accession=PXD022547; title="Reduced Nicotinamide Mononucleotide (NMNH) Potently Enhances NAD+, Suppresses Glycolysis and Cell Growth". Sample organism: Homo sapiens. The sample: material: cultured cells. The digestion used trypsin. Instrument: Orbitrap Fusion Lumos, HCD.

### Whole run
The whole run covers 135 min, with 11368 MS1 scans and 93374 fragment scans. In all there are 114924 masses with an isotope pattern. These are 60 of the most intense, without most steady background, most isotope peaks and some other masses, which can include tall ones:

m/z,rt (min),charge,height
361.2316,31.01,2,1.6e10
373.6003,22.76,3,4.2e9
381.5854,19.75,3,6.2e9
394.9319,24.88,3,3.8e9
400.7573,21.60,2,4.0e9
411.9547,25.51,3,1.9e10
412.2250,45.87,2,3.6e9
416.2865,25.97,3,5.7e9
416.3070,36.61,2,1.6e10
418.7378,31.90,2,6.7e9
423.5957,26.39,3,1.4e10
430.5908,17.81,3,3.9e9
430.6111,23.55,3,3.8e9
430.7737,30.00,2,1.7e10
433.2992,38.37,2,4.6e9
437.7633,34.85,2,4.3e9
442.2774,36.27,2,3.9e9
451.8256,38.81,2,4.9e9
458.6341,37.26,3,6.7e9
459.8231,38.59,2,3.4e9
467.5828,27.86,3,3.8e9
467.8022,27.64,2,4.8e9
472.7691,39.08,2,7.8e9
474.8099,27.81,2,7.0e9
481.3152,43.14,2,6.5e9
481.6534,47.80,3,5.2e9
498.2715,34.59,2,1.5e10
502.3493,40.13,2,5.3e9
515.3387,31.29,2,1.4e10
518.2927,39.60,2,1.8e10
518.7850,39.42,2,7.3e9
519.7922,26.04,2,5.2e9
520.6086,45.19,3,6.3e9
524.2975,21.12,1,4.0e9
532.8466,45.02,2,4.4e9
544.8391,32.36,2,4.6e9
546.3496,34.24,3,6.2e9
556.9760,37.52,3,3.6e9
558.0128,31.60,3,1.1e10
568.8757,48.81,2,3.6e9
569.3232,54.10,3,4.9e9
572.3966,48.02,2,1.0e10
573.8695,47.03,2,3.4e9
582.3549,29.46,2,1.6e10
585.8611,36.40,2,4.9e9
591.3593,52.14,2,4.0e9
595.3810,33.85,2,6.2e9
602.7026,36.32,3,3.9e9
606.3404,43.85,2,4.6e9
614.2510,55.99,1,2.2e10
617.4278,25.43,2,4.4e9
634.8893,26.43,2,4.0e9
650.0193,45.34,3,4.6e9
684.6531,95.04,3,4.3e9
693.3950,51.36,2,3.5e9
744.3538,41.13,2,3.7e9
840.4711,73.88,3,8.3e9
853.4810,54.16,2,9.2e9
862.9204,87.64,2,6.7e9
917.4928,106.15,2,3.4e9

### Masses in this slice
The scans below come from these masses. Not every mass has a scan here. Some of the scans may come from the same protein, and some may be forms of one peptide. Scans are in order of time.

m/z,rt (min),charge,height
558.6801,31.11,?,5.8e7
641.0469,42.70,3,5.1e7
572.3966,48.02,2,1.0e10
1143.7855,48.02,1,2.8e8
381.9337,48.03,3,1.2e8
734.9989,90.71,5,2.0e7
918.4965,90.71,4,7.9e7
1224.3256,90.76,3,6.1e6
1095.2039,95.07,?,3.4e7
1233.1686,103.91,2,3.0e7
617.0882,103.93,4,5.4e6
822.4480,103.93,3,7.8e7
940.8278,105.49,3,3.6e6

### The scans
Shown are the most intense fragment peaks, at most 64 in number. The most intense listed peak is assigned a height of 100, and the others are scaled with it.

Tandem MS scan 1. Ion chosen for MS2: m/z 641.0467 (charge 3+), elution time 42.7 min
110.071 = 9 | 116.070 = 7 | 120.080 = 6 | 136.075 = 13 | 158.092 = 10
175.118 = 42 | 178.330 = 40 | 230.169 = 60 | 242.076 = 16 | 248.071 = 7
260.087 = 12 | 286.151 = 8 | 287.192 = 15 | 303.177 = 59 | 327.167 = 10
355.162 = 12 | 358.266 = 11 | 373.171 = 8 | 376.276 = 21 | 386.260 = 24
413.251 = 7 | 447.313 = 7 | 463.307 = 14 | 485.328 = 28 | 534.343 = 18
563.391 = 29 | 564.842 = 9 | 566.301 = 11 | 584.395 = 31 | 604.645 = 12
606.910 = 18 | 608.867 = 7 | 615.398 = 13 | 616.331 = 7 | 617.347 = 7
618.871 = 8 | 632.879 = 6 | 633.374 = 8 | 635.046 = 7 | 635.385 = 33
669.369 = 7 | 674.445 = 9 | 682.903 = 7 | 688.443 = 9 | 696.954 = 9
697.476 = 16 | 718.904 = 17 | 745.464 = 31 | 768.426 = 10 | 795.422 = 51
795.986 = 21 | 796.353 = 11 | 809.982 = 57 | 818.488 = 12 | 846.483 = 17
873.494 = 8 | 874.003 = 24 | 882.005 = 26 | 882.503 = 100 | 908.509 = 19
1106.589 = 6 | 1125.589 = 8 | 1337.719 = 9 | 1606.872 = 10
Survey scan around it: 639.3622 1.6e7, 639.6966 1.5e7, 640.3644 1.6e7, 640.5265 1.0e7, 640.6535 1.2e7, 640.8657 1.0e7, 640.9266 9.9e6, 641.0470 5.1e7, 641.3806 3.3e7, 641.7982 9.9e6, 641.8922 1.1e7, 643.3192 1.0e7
Peptide matches:
1. [+229.1629]-GVVVLAK[+229.1629]SYNEQR | 0.99
Source protein: Aldo-keto reductase family 1 member C2 (AKR1C2, P52895) (or a close relative)
Peak annotations:
* 136.075 = imm Y
* 158.092 = y1-NH3
* 175.118 = y1
* 230.169 = intact tag
* 286.151 = y2-NH3
* 287.192 = b1
* 303.177 = y2
* 355.162 = y5 2+
* 358.266 = a2
* 386.260 = b2
* 485.328 = b3
* 563.391 = b7 2+
* 584.395 = b4
* 606.910 = b8 2+
* 635.046 = p-H2O 3+
* 669.369 = y9 2+
* 688.443 = b9 2+
* 697.476 = b5
* 718.904 = y10 2+
* 745.464 = b10 2+
* 768.426 = y11 2+
* 796.353 = y6
* 809.982 = b11 2+
* 874.003 = b12 2+
* 1337.719 = y9

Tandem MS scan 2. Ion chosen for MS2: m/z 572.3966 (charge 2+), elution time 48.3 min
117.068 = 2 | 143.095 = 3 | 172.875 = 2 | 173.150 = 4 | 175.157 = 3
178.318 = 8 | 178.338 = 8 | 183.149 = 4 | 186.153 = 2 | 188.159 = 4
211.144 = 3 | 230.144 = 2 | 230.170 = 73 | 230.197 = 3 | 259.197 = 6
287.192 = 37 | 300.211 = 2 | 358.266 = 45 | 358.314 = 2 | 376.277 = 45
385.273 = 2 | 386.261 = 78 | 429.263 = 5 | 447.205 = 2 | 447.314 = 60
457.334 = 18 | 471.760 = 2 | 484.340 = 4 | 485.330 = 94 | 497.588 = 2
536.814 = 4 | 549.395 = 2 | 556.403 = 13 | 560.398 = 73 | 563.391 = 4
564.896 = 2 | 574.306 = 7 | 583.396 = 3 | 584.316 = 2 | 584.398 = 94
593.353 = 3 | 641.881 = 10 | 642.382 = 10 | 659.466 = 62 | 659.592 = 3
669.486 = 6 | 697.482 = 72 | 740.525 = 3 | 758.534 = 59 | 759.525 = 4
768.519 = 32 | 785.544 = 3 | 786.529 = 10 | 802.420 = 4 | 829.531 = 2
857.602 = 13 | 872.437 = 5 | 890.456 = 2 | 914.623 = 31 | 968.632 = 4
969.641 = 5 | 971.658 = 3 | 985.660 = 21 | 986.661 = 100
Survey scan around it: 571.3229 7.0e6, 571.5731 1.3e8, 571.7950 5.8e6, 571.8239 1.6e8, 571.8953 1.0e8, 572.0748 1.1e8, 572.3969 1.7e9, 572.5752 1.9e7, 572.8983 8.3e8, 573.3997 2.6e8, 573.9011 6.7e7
Against scan 1, the neutral mass is about 777.34 Da lighter. Recurring here: that scan's b1, b2, b3, b4 and b5.
Peptide matches:
1. [+229.1629]-GVVVLAK[+229.1629] | 0.99
Source protein: Aldo-keto reductase family 1 member C2 (AKR1C2, P52895) (or a close relative)
Peak annotations:
* 230.170 = intact tag
* 259.197 = a1
* 287.192 = b1
* 358.266 = a2
* 376.277 = y1
* 386.261 = b2
* 447.314 = y2
* 457.334 = a3
* 485.330 = b3
* 556.403 = a4
* 560.398 = y3
* 563.391 = p-H2O 2+
* 584.398 = b4
* 659.466 = y4
* 669.486 = a5
* 697.482 = b5
* 740.525 = a6
* 758.534 = y5
* 768.519 = b6
* 857.602 = y6

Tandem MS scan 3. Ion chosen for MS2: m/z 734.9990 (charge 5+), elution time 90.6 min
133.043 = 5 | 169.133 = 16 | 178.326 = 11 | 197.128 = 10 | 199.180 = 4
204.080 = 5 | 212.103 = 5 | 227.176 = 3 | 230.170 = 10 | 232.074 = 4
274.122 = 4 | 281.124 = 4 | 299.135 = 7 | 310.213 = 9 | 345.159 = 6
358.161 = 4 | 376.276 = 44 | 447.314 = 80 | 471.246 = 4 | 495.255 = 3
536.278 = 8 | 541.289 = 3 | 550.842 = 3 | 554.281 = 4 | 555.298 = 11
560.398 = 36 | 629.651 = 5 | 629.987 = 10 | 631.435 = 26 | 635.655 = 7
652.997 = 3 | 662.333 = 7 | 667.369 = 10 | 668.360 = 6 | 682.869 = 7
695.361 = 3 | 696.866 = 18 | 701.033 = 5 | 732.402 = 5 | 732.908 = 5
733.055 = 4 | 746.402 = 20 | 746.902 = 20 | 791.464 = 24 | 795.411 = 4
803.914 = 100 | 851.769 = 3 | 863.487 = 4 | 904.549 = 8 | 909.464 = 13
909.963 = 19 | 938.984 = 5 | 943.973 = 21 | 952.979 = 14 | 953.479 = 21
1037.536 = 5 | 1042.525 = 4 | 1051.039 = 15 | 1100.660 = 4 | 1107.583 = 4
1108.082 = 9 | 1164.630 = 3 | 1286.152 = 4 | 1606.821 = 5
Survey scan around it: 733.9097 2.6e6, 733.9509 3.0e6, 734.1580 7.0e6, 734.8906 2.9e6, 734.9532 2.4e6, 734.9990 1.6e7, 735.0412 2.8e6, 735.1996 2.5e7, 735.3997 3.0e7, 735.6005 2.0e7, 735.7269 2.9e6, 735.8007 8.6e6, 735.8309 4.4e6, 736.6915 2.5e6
Peptide matches:
1. [+229.1629]-ALGSHREEPWVDPNSPVLLEDPVLC[+57.0215]ALAK[+229.1629] | 0.99
Source protein: Aldo-keto reductase family 1 member C2 (AKR1C2, P52895) (or a close relative)
Peak annotations:
* 133.043 = imm C(cam)
* 169.133 = internal-PV-CO
* 197.128 = internal-PV
* 199.180 = internal-LL-CO
* 204.080 = internal-C[+57.0215]A-CO
* 212.103 = internal-PN
* 227.176 = internal-LL
* 230.170 = intact tag
* 232.074 = internal-C[+57.0215]A
* 274.122 = internal-LC[+57.0215]
* 281.124 = internal-PNS-H2O
* 299.135 = internal-PNS
* 310.213 = internal-PVL
* 345.159 = internal-LC[+57.0215]A
* 358.161 = internal-LED
* 376.276 = y1
* 447.314 = y2
* 471.246 = internal-LLED
* 495.255 = internal-PNSPV
* 536.278 = b12 3+
* 550.842 = y8 2+
* 555.298 = b8 2+
* 560.398 = y3
* 631.435 = y4
* 635.655 = b15 3+
* 667.369 = internal-PVLLED
* 696.866 = b10 2+
* 701.033 = b17 3+
* 746.402 = b11 2+
* 746.902 = b11 2+ isotope
* 791.464 = y5
* 803.914 = b12 2+
* 904.549 = y6
* 909.464 = b14 2+
* 909.963 = b14 2+ isotope
* 943.973 = b15-H2O 2+
* 952.979 = b15 2+
* 953.479 = b15 2+ isotope
* 1042.525 = b17-NH3 2+
* 1051.039 = b17 2+
* 1107.583 = b18 2+
* 1108.082 = b18 2+ isotope
* 1286.152 = b21 2+
* 1606.821 = b12

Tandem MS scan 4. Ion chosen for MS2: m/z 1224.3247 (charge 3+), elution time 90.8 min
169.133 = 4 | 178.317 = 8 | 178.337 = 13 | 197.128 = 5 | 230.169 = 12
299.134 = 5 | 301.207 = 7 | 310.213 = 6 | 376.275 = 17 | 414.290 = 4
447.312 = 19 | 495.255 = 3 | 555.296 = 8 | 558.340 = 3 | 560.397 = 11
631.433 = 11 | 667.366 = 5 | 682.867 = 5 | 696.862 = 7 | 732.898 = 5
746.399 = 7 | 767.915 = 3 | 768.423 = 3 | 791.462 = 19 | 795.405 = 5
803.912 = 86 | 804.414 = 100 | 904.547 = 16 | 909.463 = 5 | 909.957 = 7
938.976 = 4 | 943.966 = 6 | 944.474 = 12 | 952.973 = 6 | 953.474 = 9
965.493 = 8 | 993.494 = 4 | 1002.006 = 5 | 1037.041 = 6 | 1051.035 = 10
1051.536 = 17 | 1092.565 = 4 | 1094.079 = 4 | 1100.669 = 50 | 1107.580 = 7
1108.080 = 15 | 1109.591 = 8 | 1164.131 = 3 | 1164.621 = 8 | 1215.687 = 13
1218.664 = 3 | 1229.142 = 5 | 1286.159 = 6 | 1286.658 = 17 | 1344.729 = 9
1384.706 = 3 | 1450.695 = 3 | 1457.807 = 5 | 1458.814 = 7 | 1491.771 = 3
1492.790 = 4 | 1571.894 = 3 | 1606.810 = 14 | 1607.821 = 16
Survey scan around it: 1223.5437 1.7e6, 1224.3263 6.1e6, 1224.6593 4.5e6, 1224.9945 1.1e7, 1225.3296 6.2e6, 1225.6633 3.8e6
The same neutral mass as scan 3, in a different charge state and at about the same time. Shared peaks include that scan's b18 2+, b21 2+, y1, y2, y3, y4, y5 and y6.
Peptide matches:
1. [+229.1629]-ALGSHREEPWVDPNSPVLLEDPVLC[+57.0215]ALAK[+229.1629] | 0.99
Source protein: Aldo-keto reductase family 1 member C2 (AKR1C2, P52895) (or a close relative)
Peak annotations:
* 169.133 = internal-PV-CO
* 197.128 = internal-PV
* 230.169 = intact tag
* 299.134 = internal-PNS
* 301.207 = b1
* 310.213 = internal-PVL
* 376.275 = y1
* 414.290 = b2
* 447.312 = y2
* 495.255 = internal-PNSPV
* 555.296 = b8 2+
* 558.340 = b4
* 560.397 = y3
* 631.433 = y4
* 667.366 = internal-PVLLED
* 696.862 = b10 2+
* 746.399 = b11 2+
* 791.462 = y5
* 795.405 = b12-NH3 2+
* 803.912 = b12 2+
* 804.414 = b12 2+ isotope
* 904.547 = y6
* 909.463 = b14 2+
* 909.957 = b14 2+ isotope
* 943.966 = b15-H2O 2+
* 944.474 = b15-NH3 2+
* 952.973 = b15 2+
* 953.474 = b15 2+ isotope
* 1051.035 = b17 2+
* 1051.536 = b17 2+ isotope
* 1092.565 = b8-NH3
* 1100.669 = y8
* 1107.580 = b18 2+
* 1108.080 = b18 2+ isotope
* 1109.591 = b8
* 1164.131 = b19 2+
* 1215.687 = y9
* 1218.664 = p-NH3 3+
* 1286.159 = b21 2+
* 1286.658 = b21 2+ isotope
* 1344.729 = y10
* 1457.807 = y11
* 1458.814 = y11 isotope
* 1491.771 = b11
* 1606.810 = b12
* 1607.821 = b12 isotope

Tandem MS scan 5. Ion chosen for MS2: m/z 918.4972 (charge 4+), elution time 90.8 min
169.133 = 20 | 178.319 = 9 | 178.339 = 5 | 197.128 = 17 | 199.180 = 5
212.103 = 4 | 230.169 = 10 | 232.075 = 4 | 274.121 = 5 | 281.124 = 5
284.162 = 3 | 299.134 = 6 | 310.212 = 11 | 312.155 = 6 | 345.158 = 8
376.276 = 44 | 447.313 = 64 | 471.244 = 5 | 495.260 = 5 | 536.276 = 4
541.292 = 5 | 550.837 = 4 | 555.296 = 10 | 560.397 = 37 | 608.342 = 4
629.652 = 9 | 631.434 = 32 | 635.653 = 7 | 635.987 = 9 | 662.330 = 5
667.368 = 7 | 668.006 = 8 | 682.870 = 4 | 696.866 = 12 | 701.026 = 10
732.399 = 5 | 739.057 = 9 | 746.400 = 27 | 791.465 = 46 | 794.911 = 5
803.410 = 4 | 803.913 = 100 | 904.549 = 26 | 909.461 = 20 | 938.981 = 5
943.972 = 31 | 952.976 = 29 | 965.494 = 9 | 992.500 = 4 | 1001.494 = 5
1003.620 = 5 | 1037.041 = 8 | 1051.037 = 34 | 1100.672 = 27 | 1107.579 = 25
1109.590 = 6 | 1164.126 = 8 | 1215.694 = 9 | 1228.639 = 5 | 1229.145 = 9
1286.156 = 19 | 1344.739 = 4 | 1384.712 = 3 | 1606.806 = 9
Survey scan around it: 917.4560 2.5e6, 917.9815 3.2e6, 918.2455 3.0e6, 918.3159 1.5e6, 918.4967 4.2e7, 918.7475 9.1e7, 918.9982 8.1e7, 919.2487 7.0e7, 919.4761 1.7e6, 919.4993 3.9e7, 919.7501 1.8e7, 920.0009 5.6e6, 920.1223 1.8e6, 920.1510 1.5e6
Same neutral mass as scan 3, in a different charge state and at about the same time. The peaks in common include scan 3's b21 2+, y1, y2, y3, y4, y5, y6 and y8 2+.
Peptide matches:
1. [+229.1629]-ALGSHREEPWVDPNSPVLLEDPVLC[+57.0215]ALAK[+229.1629] | 0.99
Source protein: Aldo-keto reductase family 1 member C2 (AKR1C2, P52895) (or a close relative)
Peak annotations:
* 169.133 = internal-PV-CO
* 197.128 = internal-PV
* 212.103 = internal-PN
* 230.169 = intact tag
* 232.075 = internal-C[+57.0215]A
* 274.121 = internal-LC[+57.0215]
* 281.124 = internal-PNS-H2O
* 284.162 = internal-SPV
* 299.134 = internal-PNS
* 310.212 = internal-PVL
* 312.155 = internal-VDP
* 345.158 = internal-LC[+57.0215]A
* 376.276 = y1
* 447.313 = y2
* 471.244 = internal-LLED
* 536.276 = b12 3+
* 550.837 = y8 2+
* 555.296 = b8 2+
* 560.397 = y3
* 608.342 = internal-PNSPVL
* 631.434 = y4
* 635.653 = b15 3+
* 635.987 = b15 3+ isotope
* 667.368 = internal-PVLLED
* 668.006 = b16 3+
* 696.866 = b10 2+
* 701.026 = b17 3+
* 746.400 = b11 2+
* 791.465 = y5
* 794.911 = b12-H2O 2+
* 803.913 = b12 2+
* 904.549 = y6
* 909.461 = b14 2+
* 943.972 = b15-H2O 2+
* 952.976 = b15 2+
* 992.500 = b16-H2O 2+
* 1001.494 = b16 2+
* 1003.620 = y7
* 1051.037 = b17 2+
* 1100.672 = y8
* 1107.579 = b18 2+
* 1109.590 = b8
* 1164.126 = b19 2+
* 1215.694 = y9
* 1228.639 = b20 2+
* 1229.145 = b20 2+ isotope
* 1286.156 = b21 2+
* 1344.739 = y10
* 1606.806 = b12

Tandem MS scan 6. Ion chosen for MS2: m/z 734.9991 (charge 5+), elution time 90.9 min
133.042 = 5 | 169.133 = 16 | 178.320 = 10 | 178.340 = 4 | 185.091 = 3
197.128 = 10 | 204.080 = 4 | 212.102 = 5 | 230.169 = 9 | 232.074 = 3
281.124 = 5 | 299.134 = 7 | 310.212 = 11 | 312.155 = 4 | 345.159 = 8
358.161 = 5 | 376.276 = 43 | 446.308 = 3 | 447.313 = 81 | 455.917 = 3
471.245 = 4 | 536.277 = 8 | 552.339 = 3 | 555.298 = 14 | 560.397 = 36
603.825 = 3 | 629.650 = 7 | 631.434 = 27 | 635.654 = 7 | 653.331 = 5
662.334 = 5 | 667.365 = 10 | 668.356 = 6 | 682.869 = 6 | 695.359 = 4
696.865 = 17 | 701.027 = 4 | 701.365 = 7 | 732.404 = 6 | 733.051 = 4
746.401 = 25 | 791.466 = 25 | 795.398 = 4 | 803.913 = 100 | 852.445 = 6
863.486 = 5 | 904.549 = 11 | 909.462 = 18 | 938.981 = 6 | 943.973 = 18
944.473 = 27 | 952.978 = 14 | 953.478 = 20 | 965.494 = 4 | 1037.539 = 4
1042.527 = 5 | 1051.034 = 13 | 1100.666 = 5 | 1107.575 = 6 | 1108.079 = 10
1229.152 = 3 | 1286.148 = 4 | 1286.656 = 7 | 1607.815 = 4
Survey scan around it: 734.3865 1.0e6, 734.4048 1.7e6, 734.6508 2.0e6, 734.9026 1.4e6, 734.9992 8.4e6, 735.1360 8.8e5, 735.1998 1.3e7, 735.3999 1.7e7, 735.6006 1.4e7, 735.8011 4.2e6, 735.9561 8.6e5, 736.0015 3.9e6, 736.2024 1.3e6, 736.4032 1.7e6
The same precursor as scan 3 and at about the same time. Recurring here: scan 3's b18 2+, b21 2+, y1, y2, y3, y4, y5 and y6.
Peptide matches:
1. [+229.1629]-ALGSHREEPWVDPNSPVLLEDPVLC[+57.0215]ALAK[+229.1629] | 0.99
Source protein: Aldo-keto reductase family 1 member C2 (AKR1C2, P52895) (or a close relative)
Peak annotations:
* 133.042 = imm C(cam)
* 169.133 = internal-PV-CO
* 185.091 = internal-SP
* 197.128 = internal-PV
* 204.080 = internal-C[+57.0215]A-CO
* 212.102 = internal-PN
* 230.169 = intact tag
* 232.074 = internal-C[+57.0215]A
* 281.124 = internal-PNS-H2O
* 299.134 = internal-PNS
* 310.212 = internal-PVL
* 312.155 = internal-VDP
* 345.159 = internal-LC[+57.0215]A
* 358.161 = internal-LED
* 376.276 = y1
* 447.313 = y2
* 471.245 = internal-LLED
* 536.277 = b12 3+
* 552.339 = internal-PVLLE
* 555.298 = b8 2+
* 560.397 = y3
* 603.825 = b9 2+
* 631.434 = y4
* 635.654 = b15 3+
* 667.365 = internal-PVLLED
* 696.865 = b10 2+
* 701.027 = b17 3+
* 701.365 = b17 3+ isotope
* 746.401 = b11 2+
* 791.466 = y5
* 795.398 = b12-NH3 2+
* 803.913 = b12 2+
* 852.445 = b13 2+
* 904.549 = y6
* 909.462 = b14 2+
* 943.973 = b15-H2O 2+
* 944.473 = b15-H2O 2+ isotope
* 952.978 = b15 2+
* 953.478 = b15 2+ isotope
* 1042.527 = b17-NH3 2+
* 1051.034 = b17 2+
* 1100.666 = y8
* 1107.575 = b18 2+
* 1108.079 = b18 2+ isotope
* 1286.148 = b21 2+
* 1286.656 = b21 2+ isotope

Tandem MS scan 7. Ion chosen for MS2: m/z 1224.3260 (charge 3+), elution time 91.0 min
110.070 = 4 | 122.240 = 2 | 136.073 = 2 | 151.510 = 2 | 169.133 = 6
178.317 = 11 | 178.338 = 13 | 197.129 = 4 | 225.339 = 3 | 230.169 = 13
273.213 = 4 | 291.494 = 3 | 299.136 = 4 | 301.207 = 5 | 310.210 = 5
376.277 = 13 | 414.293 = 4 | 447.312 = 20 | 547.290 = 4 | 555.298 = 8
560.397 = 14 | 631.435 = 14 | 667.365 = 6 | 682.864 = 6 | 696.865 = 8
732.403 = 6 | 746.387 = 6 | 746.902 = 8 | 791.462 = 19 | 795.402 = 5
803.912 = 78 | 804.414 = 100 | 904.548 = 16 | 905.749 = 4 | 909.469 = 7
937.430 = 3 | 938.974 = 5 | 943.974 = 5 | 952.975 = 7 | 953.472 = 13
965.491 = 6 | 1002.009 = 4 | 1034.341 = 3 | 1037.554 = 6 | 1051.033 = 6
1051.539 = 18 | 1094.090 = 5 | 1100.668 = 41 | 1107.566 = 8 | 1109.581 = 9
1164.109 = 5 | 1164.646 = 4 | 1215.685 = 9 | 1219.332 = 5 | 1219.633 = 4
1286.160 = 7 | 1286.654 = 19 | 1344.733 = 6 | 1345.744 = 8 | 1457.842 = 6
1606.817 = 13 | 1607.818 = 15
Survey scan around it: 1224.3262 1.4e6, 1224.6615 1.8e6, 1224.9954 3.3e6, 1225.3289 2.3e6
The same neutral mass as scan 3, at another charge and at about the same time. Recurring here: scan 3's b18 2+, b21 2+, y1, y2, y3, y4, y5 and y6.
Peptide matches:
1. [+229.1629]-ALGSHREEPWVDPNSPVLLEDPVLC[+57.0215]ALAK[+229.1629] | 0.99
Source protein: Aldo-keto reductase family 1 member C2 (AKR1C2, P52895) (or a close relative)
Peak annotations:
* 110.070 = imm H
* 169.133 = internal-PV-CO
* 197.129 = internal-PV
* 230.169 = intact tag
* 273.213 = a1
* 299.136 = internal-PNS
* 301.207 = b1
* 310.210 = internal-PVL
* 376.277 = y1
* 414.293 = b2
* 447.312 = y2
* 555.298 = b8 2+
* 560.397 = y3
* 631.435 = y4
* 667.365 = internal-PVLLED
* 696.865 = b10 2+
* 746.387 = b11 2+
* 791.462 = y5
* 795.402 = b12-NH3 2+
* 803.912 = b12 2+
* 804.414 = b12 2+ isotope
* 904.548 = y6
* 909.469 = b14 2+
* 943.974 = b15-H2O 2+
* 952.975 = b15 2+
* 953.472 = b15 2+ isotope
* 1051.033 = b17 2+
* 1100.668 = y8
* 1107.566 = b18 2+
* 1109.581 = b8
* 1164.109 = b19 2+
* 1215.685 = y9
* 1219.633 = b20-H2O 2+
* 1286.160 = b21 2+
* 1286.654 = b21 2+ isotope
* 1344.733 = y10
* 1345.744 = y10 isotope
* 1457.842 = y11
* 1606.817 = b12
* 1607.818 = b12 isotope

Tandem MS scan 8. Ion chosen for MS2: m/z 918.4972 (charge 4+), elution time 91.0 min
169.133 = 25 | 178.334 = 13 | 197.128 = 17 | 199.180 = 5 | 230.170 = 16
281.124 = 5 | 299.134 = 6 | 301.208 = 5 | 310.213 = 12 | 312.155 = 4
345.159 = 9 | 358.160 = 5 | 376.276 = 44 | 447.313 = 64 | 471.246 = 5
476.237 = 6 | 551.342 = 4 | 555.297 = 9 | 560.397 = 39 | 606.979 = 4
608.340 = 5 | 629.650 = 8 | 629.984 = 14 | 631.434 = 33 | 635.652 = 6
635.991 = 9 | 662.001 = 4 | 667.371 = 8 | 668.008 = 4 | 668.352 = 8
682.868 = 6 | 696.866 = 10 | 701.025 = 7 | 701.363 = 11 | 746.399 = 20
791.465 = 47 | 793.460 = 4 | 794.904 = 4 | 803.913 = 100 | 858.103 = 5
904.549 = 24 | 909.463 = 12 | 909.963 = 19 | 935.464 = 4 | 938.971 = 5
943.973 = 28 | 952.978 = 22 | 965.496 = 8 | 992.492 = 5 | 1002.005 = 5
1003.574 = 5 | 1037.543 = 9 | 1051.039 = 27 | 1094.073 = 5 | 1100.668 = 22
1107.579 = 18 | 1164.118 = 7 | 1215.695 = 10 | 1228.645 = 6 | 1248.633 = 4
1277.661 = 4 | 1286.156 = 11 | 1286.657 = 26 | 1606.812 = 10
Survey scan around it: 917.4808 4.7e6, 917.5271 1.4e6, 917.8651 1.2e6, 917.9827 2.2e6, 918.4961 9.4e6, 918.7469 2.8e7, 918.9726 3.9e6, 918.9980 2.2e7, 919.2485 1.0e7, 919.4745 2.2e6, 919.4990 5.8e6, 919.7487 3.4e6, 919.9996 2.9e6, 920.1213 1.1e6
The same precursor as scan 5 and at about the same time. Shared peaks include that scan's y1, y2, y3, y4, y5, y6, y8 and y9.
Peptide matches:
1. [+229.1629]-ALGSHREEPWVDPNSPVLLEDPVLC[+57.0215]ALAK[+229.1629] | 0.99
Source protein: Aldo-keto reductase family 1 member C2 (AKR1C2, P52895) (or a close relative)
Peak annotations:
* 169.133 = internal-PV-CO
* 197.128 = internal-PV
* 230.170 = intact tag
* 281.124 = internal-PNS-H2O
* 299.134 = internal-PNS
* 301.208 = b1
* 310.213 = internal-PVL
* 312.155 = internal-VDP
* 345.159 = internal-LC[+57.0215]A
* 358.160 = internal-LED
* 376.276 = y1
* 447.313 = y2
* 471.246 = internal-LLED
* 555.297 = b8 2+
* 560.397 = y3
* 608.340 = internal-PNSPVL
* 631.434 = y4
* 635.652 = b15 3+
* 635.991 = b15 3+ isotope
* 667.371 = internal-PVLLED
* 668.008 = b16 3+
* 696.866 = b10 2+
* 701.025 = b17 3+
* 701.363 = b17 3+ isotope
* 746.399 = b11 2+
* 791.465 = y5
* 794.904 = b12-H2O 2+
* 803.913 = b12 2+
* 904.549 = y6
* 909.463 = b14 2+
* 909.963 = b14 2+ isotope
* 943.973 = b15-H2O 2+
* 952.978 = b15 2+
* 992.492 = b16-H2O 2+
* 1051.039 = b17 2+
* 1100.668 = y8
* 1107.579 = b18 2+
* 1164.118 = b19 2+
* 1215.695 = y9
* 1228.645 = b20 2+
* 1286.156 = b21 2+
* 1286.657 = b21 2+ isotope
* 1606.812 = b12

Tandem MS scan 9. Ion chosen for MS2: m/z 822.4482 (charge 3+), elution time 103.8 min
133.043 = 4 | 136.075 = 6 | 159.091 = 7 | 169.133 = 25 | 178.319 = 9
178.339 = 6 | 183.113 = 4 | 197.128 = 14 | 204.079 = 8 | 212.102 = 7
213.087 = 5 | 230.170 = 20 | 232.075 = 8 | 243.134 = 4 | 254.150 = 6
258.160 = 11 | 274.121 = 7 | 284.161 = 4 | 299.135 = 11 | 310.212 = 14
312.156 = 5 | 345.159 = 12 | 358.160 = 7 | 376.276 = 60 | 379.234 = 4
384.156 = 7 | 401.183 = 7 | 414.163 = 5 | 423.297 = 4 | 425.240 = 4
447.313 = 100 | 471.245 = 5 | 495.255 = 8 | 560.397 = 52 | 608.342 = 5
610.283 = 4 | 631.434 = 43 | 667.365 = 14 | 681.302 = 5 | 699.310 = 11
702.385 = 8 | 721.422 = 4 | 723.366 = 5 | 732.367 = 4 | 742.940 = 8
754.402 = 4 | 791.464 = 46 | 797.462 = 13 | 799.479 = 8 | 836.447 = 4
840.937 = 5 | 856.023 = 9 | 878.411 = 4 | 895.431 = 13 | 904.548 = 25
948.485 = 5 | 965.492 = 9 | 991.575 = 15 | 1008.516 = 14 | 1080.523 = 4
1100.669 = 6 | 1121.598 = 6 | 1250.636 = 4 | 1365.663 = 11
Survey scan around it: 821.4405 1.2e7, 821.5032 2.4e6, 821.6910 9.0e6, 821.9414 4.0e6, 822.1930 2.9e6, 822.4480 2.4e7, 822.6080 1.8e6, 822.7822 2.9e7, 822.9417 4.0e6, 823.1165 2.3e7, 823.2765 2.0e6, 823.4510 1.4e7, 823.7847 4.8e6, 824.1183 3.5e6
Against scan 4, this peptide measures about 1205.63 Da lighter. The peaks in common include that scan's y1, y2, y3, y4, y5, y6 and y8. Moved by the same mass: scan 4's b12 to 401.183 (b3 here).
Peptide matches:
1. WVDPNSPVLLEDPVLC[+57.0215]ALAK[+229.1629] | 0.99
Source protein: Aldo-keto reductase family 1 member C2 (AKR1C2, P52895) (or a close relative)
Peak annotations:
* 133.043 = imm C(cam)
* 159.091 = imm W
* 169.133 = internal-PV-CO
* 197.128 = internal-PV
* 204.079 = internal-C[+57.0215]A-CO
* 212.102 = internal-PN
* 213.087 = internal-DP
* 230.170 = intact tag
* 232.075 = internal-C[+57.0215]A
* 243.134 = internal-LE
* 258.160 = a2
* 274.121 = internal-LC[+57.0215]
* 284.161 = internal-SPV
* 299.135 = internal-PNS
* 310.212 = internal-PVL
* 312.156 = internal-VDP
* 345.159 = internal-LC[+57.0215]A
* 358.160 = internal-LED
* 376.276 = y1
* 401.183 = b3
* 414.163 = internal-DPNS
* 423.297 = internal-PVLL
* 425.240 = internal-DPVL
* 447.313 = y2
* 471.245 = internal-LLED
* 495.255 = internal-PNSPV
* 560.397 = y3
* 608.342 = internal-PNSPVL
* 631.434 = y4
* 667.365 = internal-PVLLED
* 681.302 = b6-H2O
* 699.310 = b6
* 791.464 = y5
* 878.411 = b8-NH3
* 895.431 = b8
* 904.548 = y6
* 1008.516 = b9
* 1100.669 = y8
* 1121.598 = b10
* 1250.636 = b11
* 1365.663 = b12

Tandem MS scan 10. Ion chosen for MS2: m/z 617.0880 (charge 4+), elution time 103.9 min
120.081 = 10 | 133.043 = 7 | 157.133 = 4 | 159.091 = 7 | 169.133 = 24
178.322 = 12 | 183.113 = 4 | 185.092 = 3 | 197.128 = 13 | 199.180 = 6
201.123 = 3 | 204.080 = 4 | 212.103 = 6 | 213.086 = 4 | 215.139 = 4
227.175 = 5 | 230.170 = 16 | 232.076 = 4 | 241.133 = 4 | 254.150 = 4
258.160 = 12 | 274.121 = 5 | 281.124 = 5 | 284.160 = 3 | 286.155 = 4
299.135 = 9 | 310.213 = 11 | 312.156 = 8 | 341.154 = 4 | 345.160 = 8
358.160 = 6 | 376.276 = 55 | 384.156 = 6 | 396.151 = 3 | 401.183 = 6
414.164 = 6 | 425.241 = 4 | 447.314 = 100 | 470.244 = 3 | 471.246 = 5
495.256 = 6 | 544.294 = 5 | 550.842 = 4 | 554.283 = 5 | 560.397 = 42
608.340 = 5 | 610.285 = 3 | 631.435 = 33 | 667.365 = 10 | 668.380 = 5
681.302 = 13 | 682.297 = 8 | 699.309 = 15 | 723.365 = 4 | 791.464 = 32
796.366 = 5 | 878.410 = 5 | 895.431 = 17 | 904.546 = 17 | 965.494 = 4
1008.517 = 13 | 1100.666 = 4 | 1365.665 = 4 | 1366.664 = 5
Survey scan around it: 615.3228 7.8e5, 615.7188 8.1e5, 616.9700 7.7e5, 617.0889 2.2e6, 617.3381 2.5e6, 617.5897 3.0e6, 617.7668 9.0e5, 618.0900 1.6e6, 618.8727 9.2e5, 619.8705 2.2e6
Same neutral mass as scan 9, at another charge and at about the same time. The peaks in common include scan 9's b12, y1, y2, y3, y4, y5, y6 and y8.
Peptide matches:
1. WVDPNSPVLLEDPVLC[+57.0215]ALAK[+229.1629] | 0.99
Source protein: Aldo-keto reductase family 1 member C2 (AKR1C2, P52895) (or a close relative)
Peak annotations:
* 133.043 = imm C(cam)
* 159.091 = imm W
* 169.133 = internal-PV-CO
* 185.092 = internal-SP
* 197.128 = internal-PV
* 199.180 = internal-LL-CO
* 204.080 = internal-C[+57.0215]A-CO
* 212.103 = internal-PN
* 213.086 = internal-DP
* 227.175 = internal-LL
* 230.170 = intact tag
* 232.076 = internal-C[+57.0215]A
* 258.160 = a2
* 274.121 = internal-LC[+57.0215]
* 281.124 = internal-PNS-H2O
* 284.160 = internal-SPV
* 286.155 = b2
* 299.135 = internal-PNS
* 310.213 = internal-PVL
* 312.156 = internal-VDP
* 345.160 = internal-LC[+57.0215]A
* 358.160 = internal-LED
* 376.276 = y1
* 401.183 = b3
* 414.164 = internal-DPNS
* 425.241 = internal-DPVL
* 447.314 = y2
* 470.244 = internal-PVLC[+57.0215]
* 471.246 = internal-LLED
* 495.256 = internal-PNSPV
* 550.842 = y8 2+
* 560.397 = y3
* 608.340 = internal-PNSPVL
* 631.435 = y4
* 667.365 = internal-PVLLED
* 681.302 = b6-H2O
* 699.309 = b6
* 791.464 = y5
* 796.366 = b7
* 878.410 = b8-NH3
* 895.431 = b8
* 904.546 = y6
* 1008.517 = b9
* 1100.666 = y8
* 1365.665 = b12
* 1366.664 = b12 isotope

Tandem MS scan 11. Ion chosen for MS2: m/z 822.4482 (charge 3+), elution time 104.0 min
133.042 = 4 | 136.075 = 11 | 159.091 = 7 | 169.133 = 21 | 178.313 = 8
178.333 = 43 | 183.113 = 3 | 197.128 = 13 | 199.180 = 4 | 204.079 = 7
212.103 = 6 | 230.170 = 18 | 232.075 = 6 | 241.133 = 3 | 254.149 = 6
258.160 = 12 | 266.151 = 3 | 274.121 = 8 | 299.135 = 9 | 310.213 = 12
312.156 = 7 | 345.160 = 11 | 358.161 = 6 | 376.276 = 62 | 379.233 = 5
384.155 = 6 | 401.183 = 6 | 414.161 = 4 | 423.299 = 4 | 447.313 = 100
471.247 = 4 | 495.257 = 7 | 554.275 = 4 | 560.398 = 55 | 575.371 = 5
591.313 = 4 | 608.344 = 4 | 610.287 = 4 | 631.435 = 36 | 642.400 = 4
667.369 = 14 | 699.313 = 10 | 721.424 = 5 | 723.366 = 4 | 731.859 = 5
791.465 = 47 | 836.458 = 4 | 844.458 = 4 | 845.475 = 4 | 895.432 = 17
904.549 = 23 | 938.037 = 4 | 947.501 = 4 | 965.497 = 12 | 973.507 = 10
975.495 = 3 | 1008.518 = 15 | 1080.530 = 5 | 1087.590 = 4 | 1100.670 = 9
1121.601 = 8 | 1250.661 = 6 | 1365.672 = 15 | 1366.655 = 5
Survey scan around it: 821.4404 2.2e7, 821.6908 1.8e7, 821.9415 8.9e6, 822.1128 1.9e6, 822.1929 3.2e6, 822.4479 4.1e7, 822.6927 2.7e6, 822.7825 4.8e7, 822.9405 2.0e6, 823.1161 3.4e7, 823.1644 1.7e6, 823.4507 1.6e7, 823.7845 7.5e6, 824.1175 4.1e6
The same precursor as scan 9 and at about the same time. Shared peaks include scan 9's b12, y1, y2, y3, y4, y5, y6 and y8.
Peptide matches:
1. WVDPNSPVLLEDPVLC[+57.0215]ALAK[+229.1629] | 0.99
Source protein: Aldo-keto reductase family 1 member C2 (AKR1C2, P52895) (or a close relative)
Peak annotations:
* 133.042 = imm C(cam)
* 159.091 = imm W
* 169.133 = internal-PV-CO
* 197.128 = internal-PV
* 204.079 = internal-C[+57.0215]A-CO
* 212.103 = internal-PN
* 230.170 = intact tag
* 232.075 = internal-C[+57.0215]A
* 258.160 = a2
* 274.121 = internal-LC[+57.0215]
* 299.135 = internal-PNS
* 310.213 = internal-PVL
* 312.156 = internal-VDP
* 345.160 = internal-LC[+57.0215]A
* 358.161 = internal-LED
* 376.276 = y1
* 401.183 = b3
* 414.161 = internal-DPNS
* 423.299 = internal-PVLL
* 447.313 = y2
* 471.247 = internal-LLED
* 495.257 = internal-PNSPV
* 560.398 = y3
* 608.344 = internal-PNSPVL
* 631.435 = y4
* 667.369 = internal-PVLLED
* 699.313 = b6
* 791.465 = y5
* 895.432 = b8
* 904.549 = y6
* 1008.518 = b9
* 1100.670 = y8
* 1121.601 = b10
* 1365.672 = b12

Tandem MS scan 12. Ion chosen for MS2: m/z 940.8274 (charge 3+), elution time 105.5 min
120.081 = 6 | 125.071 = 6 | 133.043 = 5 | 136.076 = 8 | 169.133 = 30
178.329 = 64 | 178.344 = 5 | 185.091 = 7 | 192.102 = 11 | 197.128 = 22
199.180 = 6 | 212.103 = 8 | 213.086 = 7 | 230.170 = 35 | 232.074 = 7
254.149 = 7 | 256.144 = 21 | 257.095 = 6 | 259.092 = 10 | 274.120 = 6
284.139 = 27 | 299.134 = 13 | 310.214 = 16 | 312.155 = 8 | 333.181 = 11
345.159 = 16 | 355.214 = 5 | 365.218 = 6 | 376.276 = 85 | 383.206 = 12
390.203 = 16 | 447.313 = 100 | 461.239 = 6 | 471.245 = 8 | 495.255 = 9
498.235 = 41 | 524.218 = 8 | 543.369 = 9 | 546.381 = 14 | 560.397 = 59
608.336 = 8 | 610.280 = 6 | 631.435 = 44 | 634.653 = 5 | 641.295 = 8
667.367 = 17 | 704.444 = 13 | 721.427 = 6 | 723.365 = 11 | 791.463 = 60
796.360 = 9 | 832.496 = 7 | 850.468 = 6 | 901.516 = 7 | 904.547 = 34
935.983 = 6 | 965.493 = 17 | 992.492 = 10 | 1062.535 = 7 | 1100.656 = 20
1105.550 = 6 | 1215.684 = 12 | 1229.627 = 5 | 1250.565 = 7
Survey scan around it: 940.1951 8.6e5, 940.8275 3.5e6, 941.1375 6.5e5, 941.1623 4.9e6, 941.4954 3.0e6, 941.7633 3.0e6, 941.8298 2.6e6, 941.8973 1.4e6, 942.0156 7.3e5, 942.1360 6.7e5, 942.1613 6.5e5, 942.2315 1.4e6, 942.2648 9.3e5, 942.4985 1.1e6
Compared with scan 10, this peptide measures about 355.14 Da heavier. The peaks in common include scan 10's y1, y2, y3, y4, y5, y6 and y8. Shifted by that mass: that scan's b2 to 641.295 (b5 here), b8 to 1250.565 (b11 here).
Peptide matches:
1. EEPWVDPNSPVLLEDPVLC[+57.0215]ALAK[+229.1629] | 0.99
Source protein: Aldo-keto reductase family 1 member C2 (AKR1C2, P52895) (or a close relative)
Peak annotations:
* 133.043 = imm C(cam)
* 169.133 = internal-PV-CO
* 185.091 = internal-SP
* 197.128 = internal-PV
* 212.103 = internal-PN
* 213.086 = internal-DP
* 230.170 = intact tag
* 232.074 = internal-C[+57.0215]A
* 256.144 = internal-PW-CO
* 259.092 = b2
* 274.120 = internal-LC[+57.0215]
* 284.139 = internal-PW
* 299.134 = internal-PNS
* 310.214 = internal-PVL
* 312.155 = internal-VDP
* 345.159 = internal-LC[+57.0215]A
* 376.276 = y1
* 383.206 = internal-PWV
* 447.313 = y2
* 471.245 = internal-LLED
* 495.255 = internal-PNSPV
* 498.235 = internal-PWVD
* 524.218 = b4-H2O
* 543.369 = y3-NH3
* 560.397 = y3
* 608.336 = internal-PNSPVL
* 631.435 = y4
* 641.295 = b5
* 667.367 = internal-PVLLED
* 791.463 = y5
* 904.547 = y6
* 1100.656 = y8
* 1215.684 = y9
* 1250.565 = b11

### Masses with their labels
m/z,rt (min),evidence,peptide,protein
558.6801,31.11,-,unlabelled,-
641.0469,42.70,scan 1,[+229.1629]-GVVVLAK[+229.1629]SYNEQR,AKR1C2 (or a close relative)
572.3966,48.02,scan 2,[+229.1629]-GVVVLAK[+229.1629],AKR1C2 (or a close relative)
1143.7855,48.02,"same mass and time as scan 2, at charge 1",[+229.1629]-GVVVLAK[+229.1629],AKR1C2 (or a close relative)
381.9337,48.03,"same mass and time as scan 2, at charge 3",[+229.1629]-GVVVLAK[+229.1629],AKR1C2 (or a close relative)
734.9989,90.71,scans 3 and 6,[+229.1629]-ALGSHREEPWVDPNSPVLLEDPVLC[+57.0215]ALAK[+229.1629],AKR1C2 (or a close relative)
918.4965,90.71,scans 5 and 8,[+229.1629]-ALGSHREEPWVDPNSPVLLEDPVLC[+57.0215]ALAK[+229.1629],AKR1C2 (or a close relative)
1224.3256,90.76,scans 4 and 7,[+229.1629]-ALGSHREEPWVDPNSPVLLEDPVLC[+57.0215]ALAK[+229.1629],AKR1C2 (or a close relative)
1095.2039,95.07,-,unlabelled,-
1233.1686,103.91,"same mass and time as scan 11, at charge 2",WVDPNSPVLLEDPVLC[+57.0215]ALAK[+229.1629],AKR1C2 (or a close relative)
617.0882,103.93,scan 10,WVDPNSPVLLEDPVLC[+57.0215]ALAK[+229.1629],AKR1C2 (or a close relative)
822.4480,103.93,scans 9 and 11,WVDPNSPVLLEDPVLC[+57.0215]ALAK[+229.1629],AKR1C2 (or a close relative)
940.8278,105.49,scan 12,EEPWVDPNSPVLLEDPVLC[+57.0215]ALAK[+229.1629],AKR1C2 (or a close relative)

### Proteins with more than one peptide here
- Scans 1, 2, 3, 4, 5, 6, 7, 8, 9, 10, 11 and 12: 5 peptides of Aldo-keto reductase family 1 member C2 (AKR1C2, P52895). These scans cover residues 218-246 and 264-276 of its 323 residues. Each could also come from a close relative.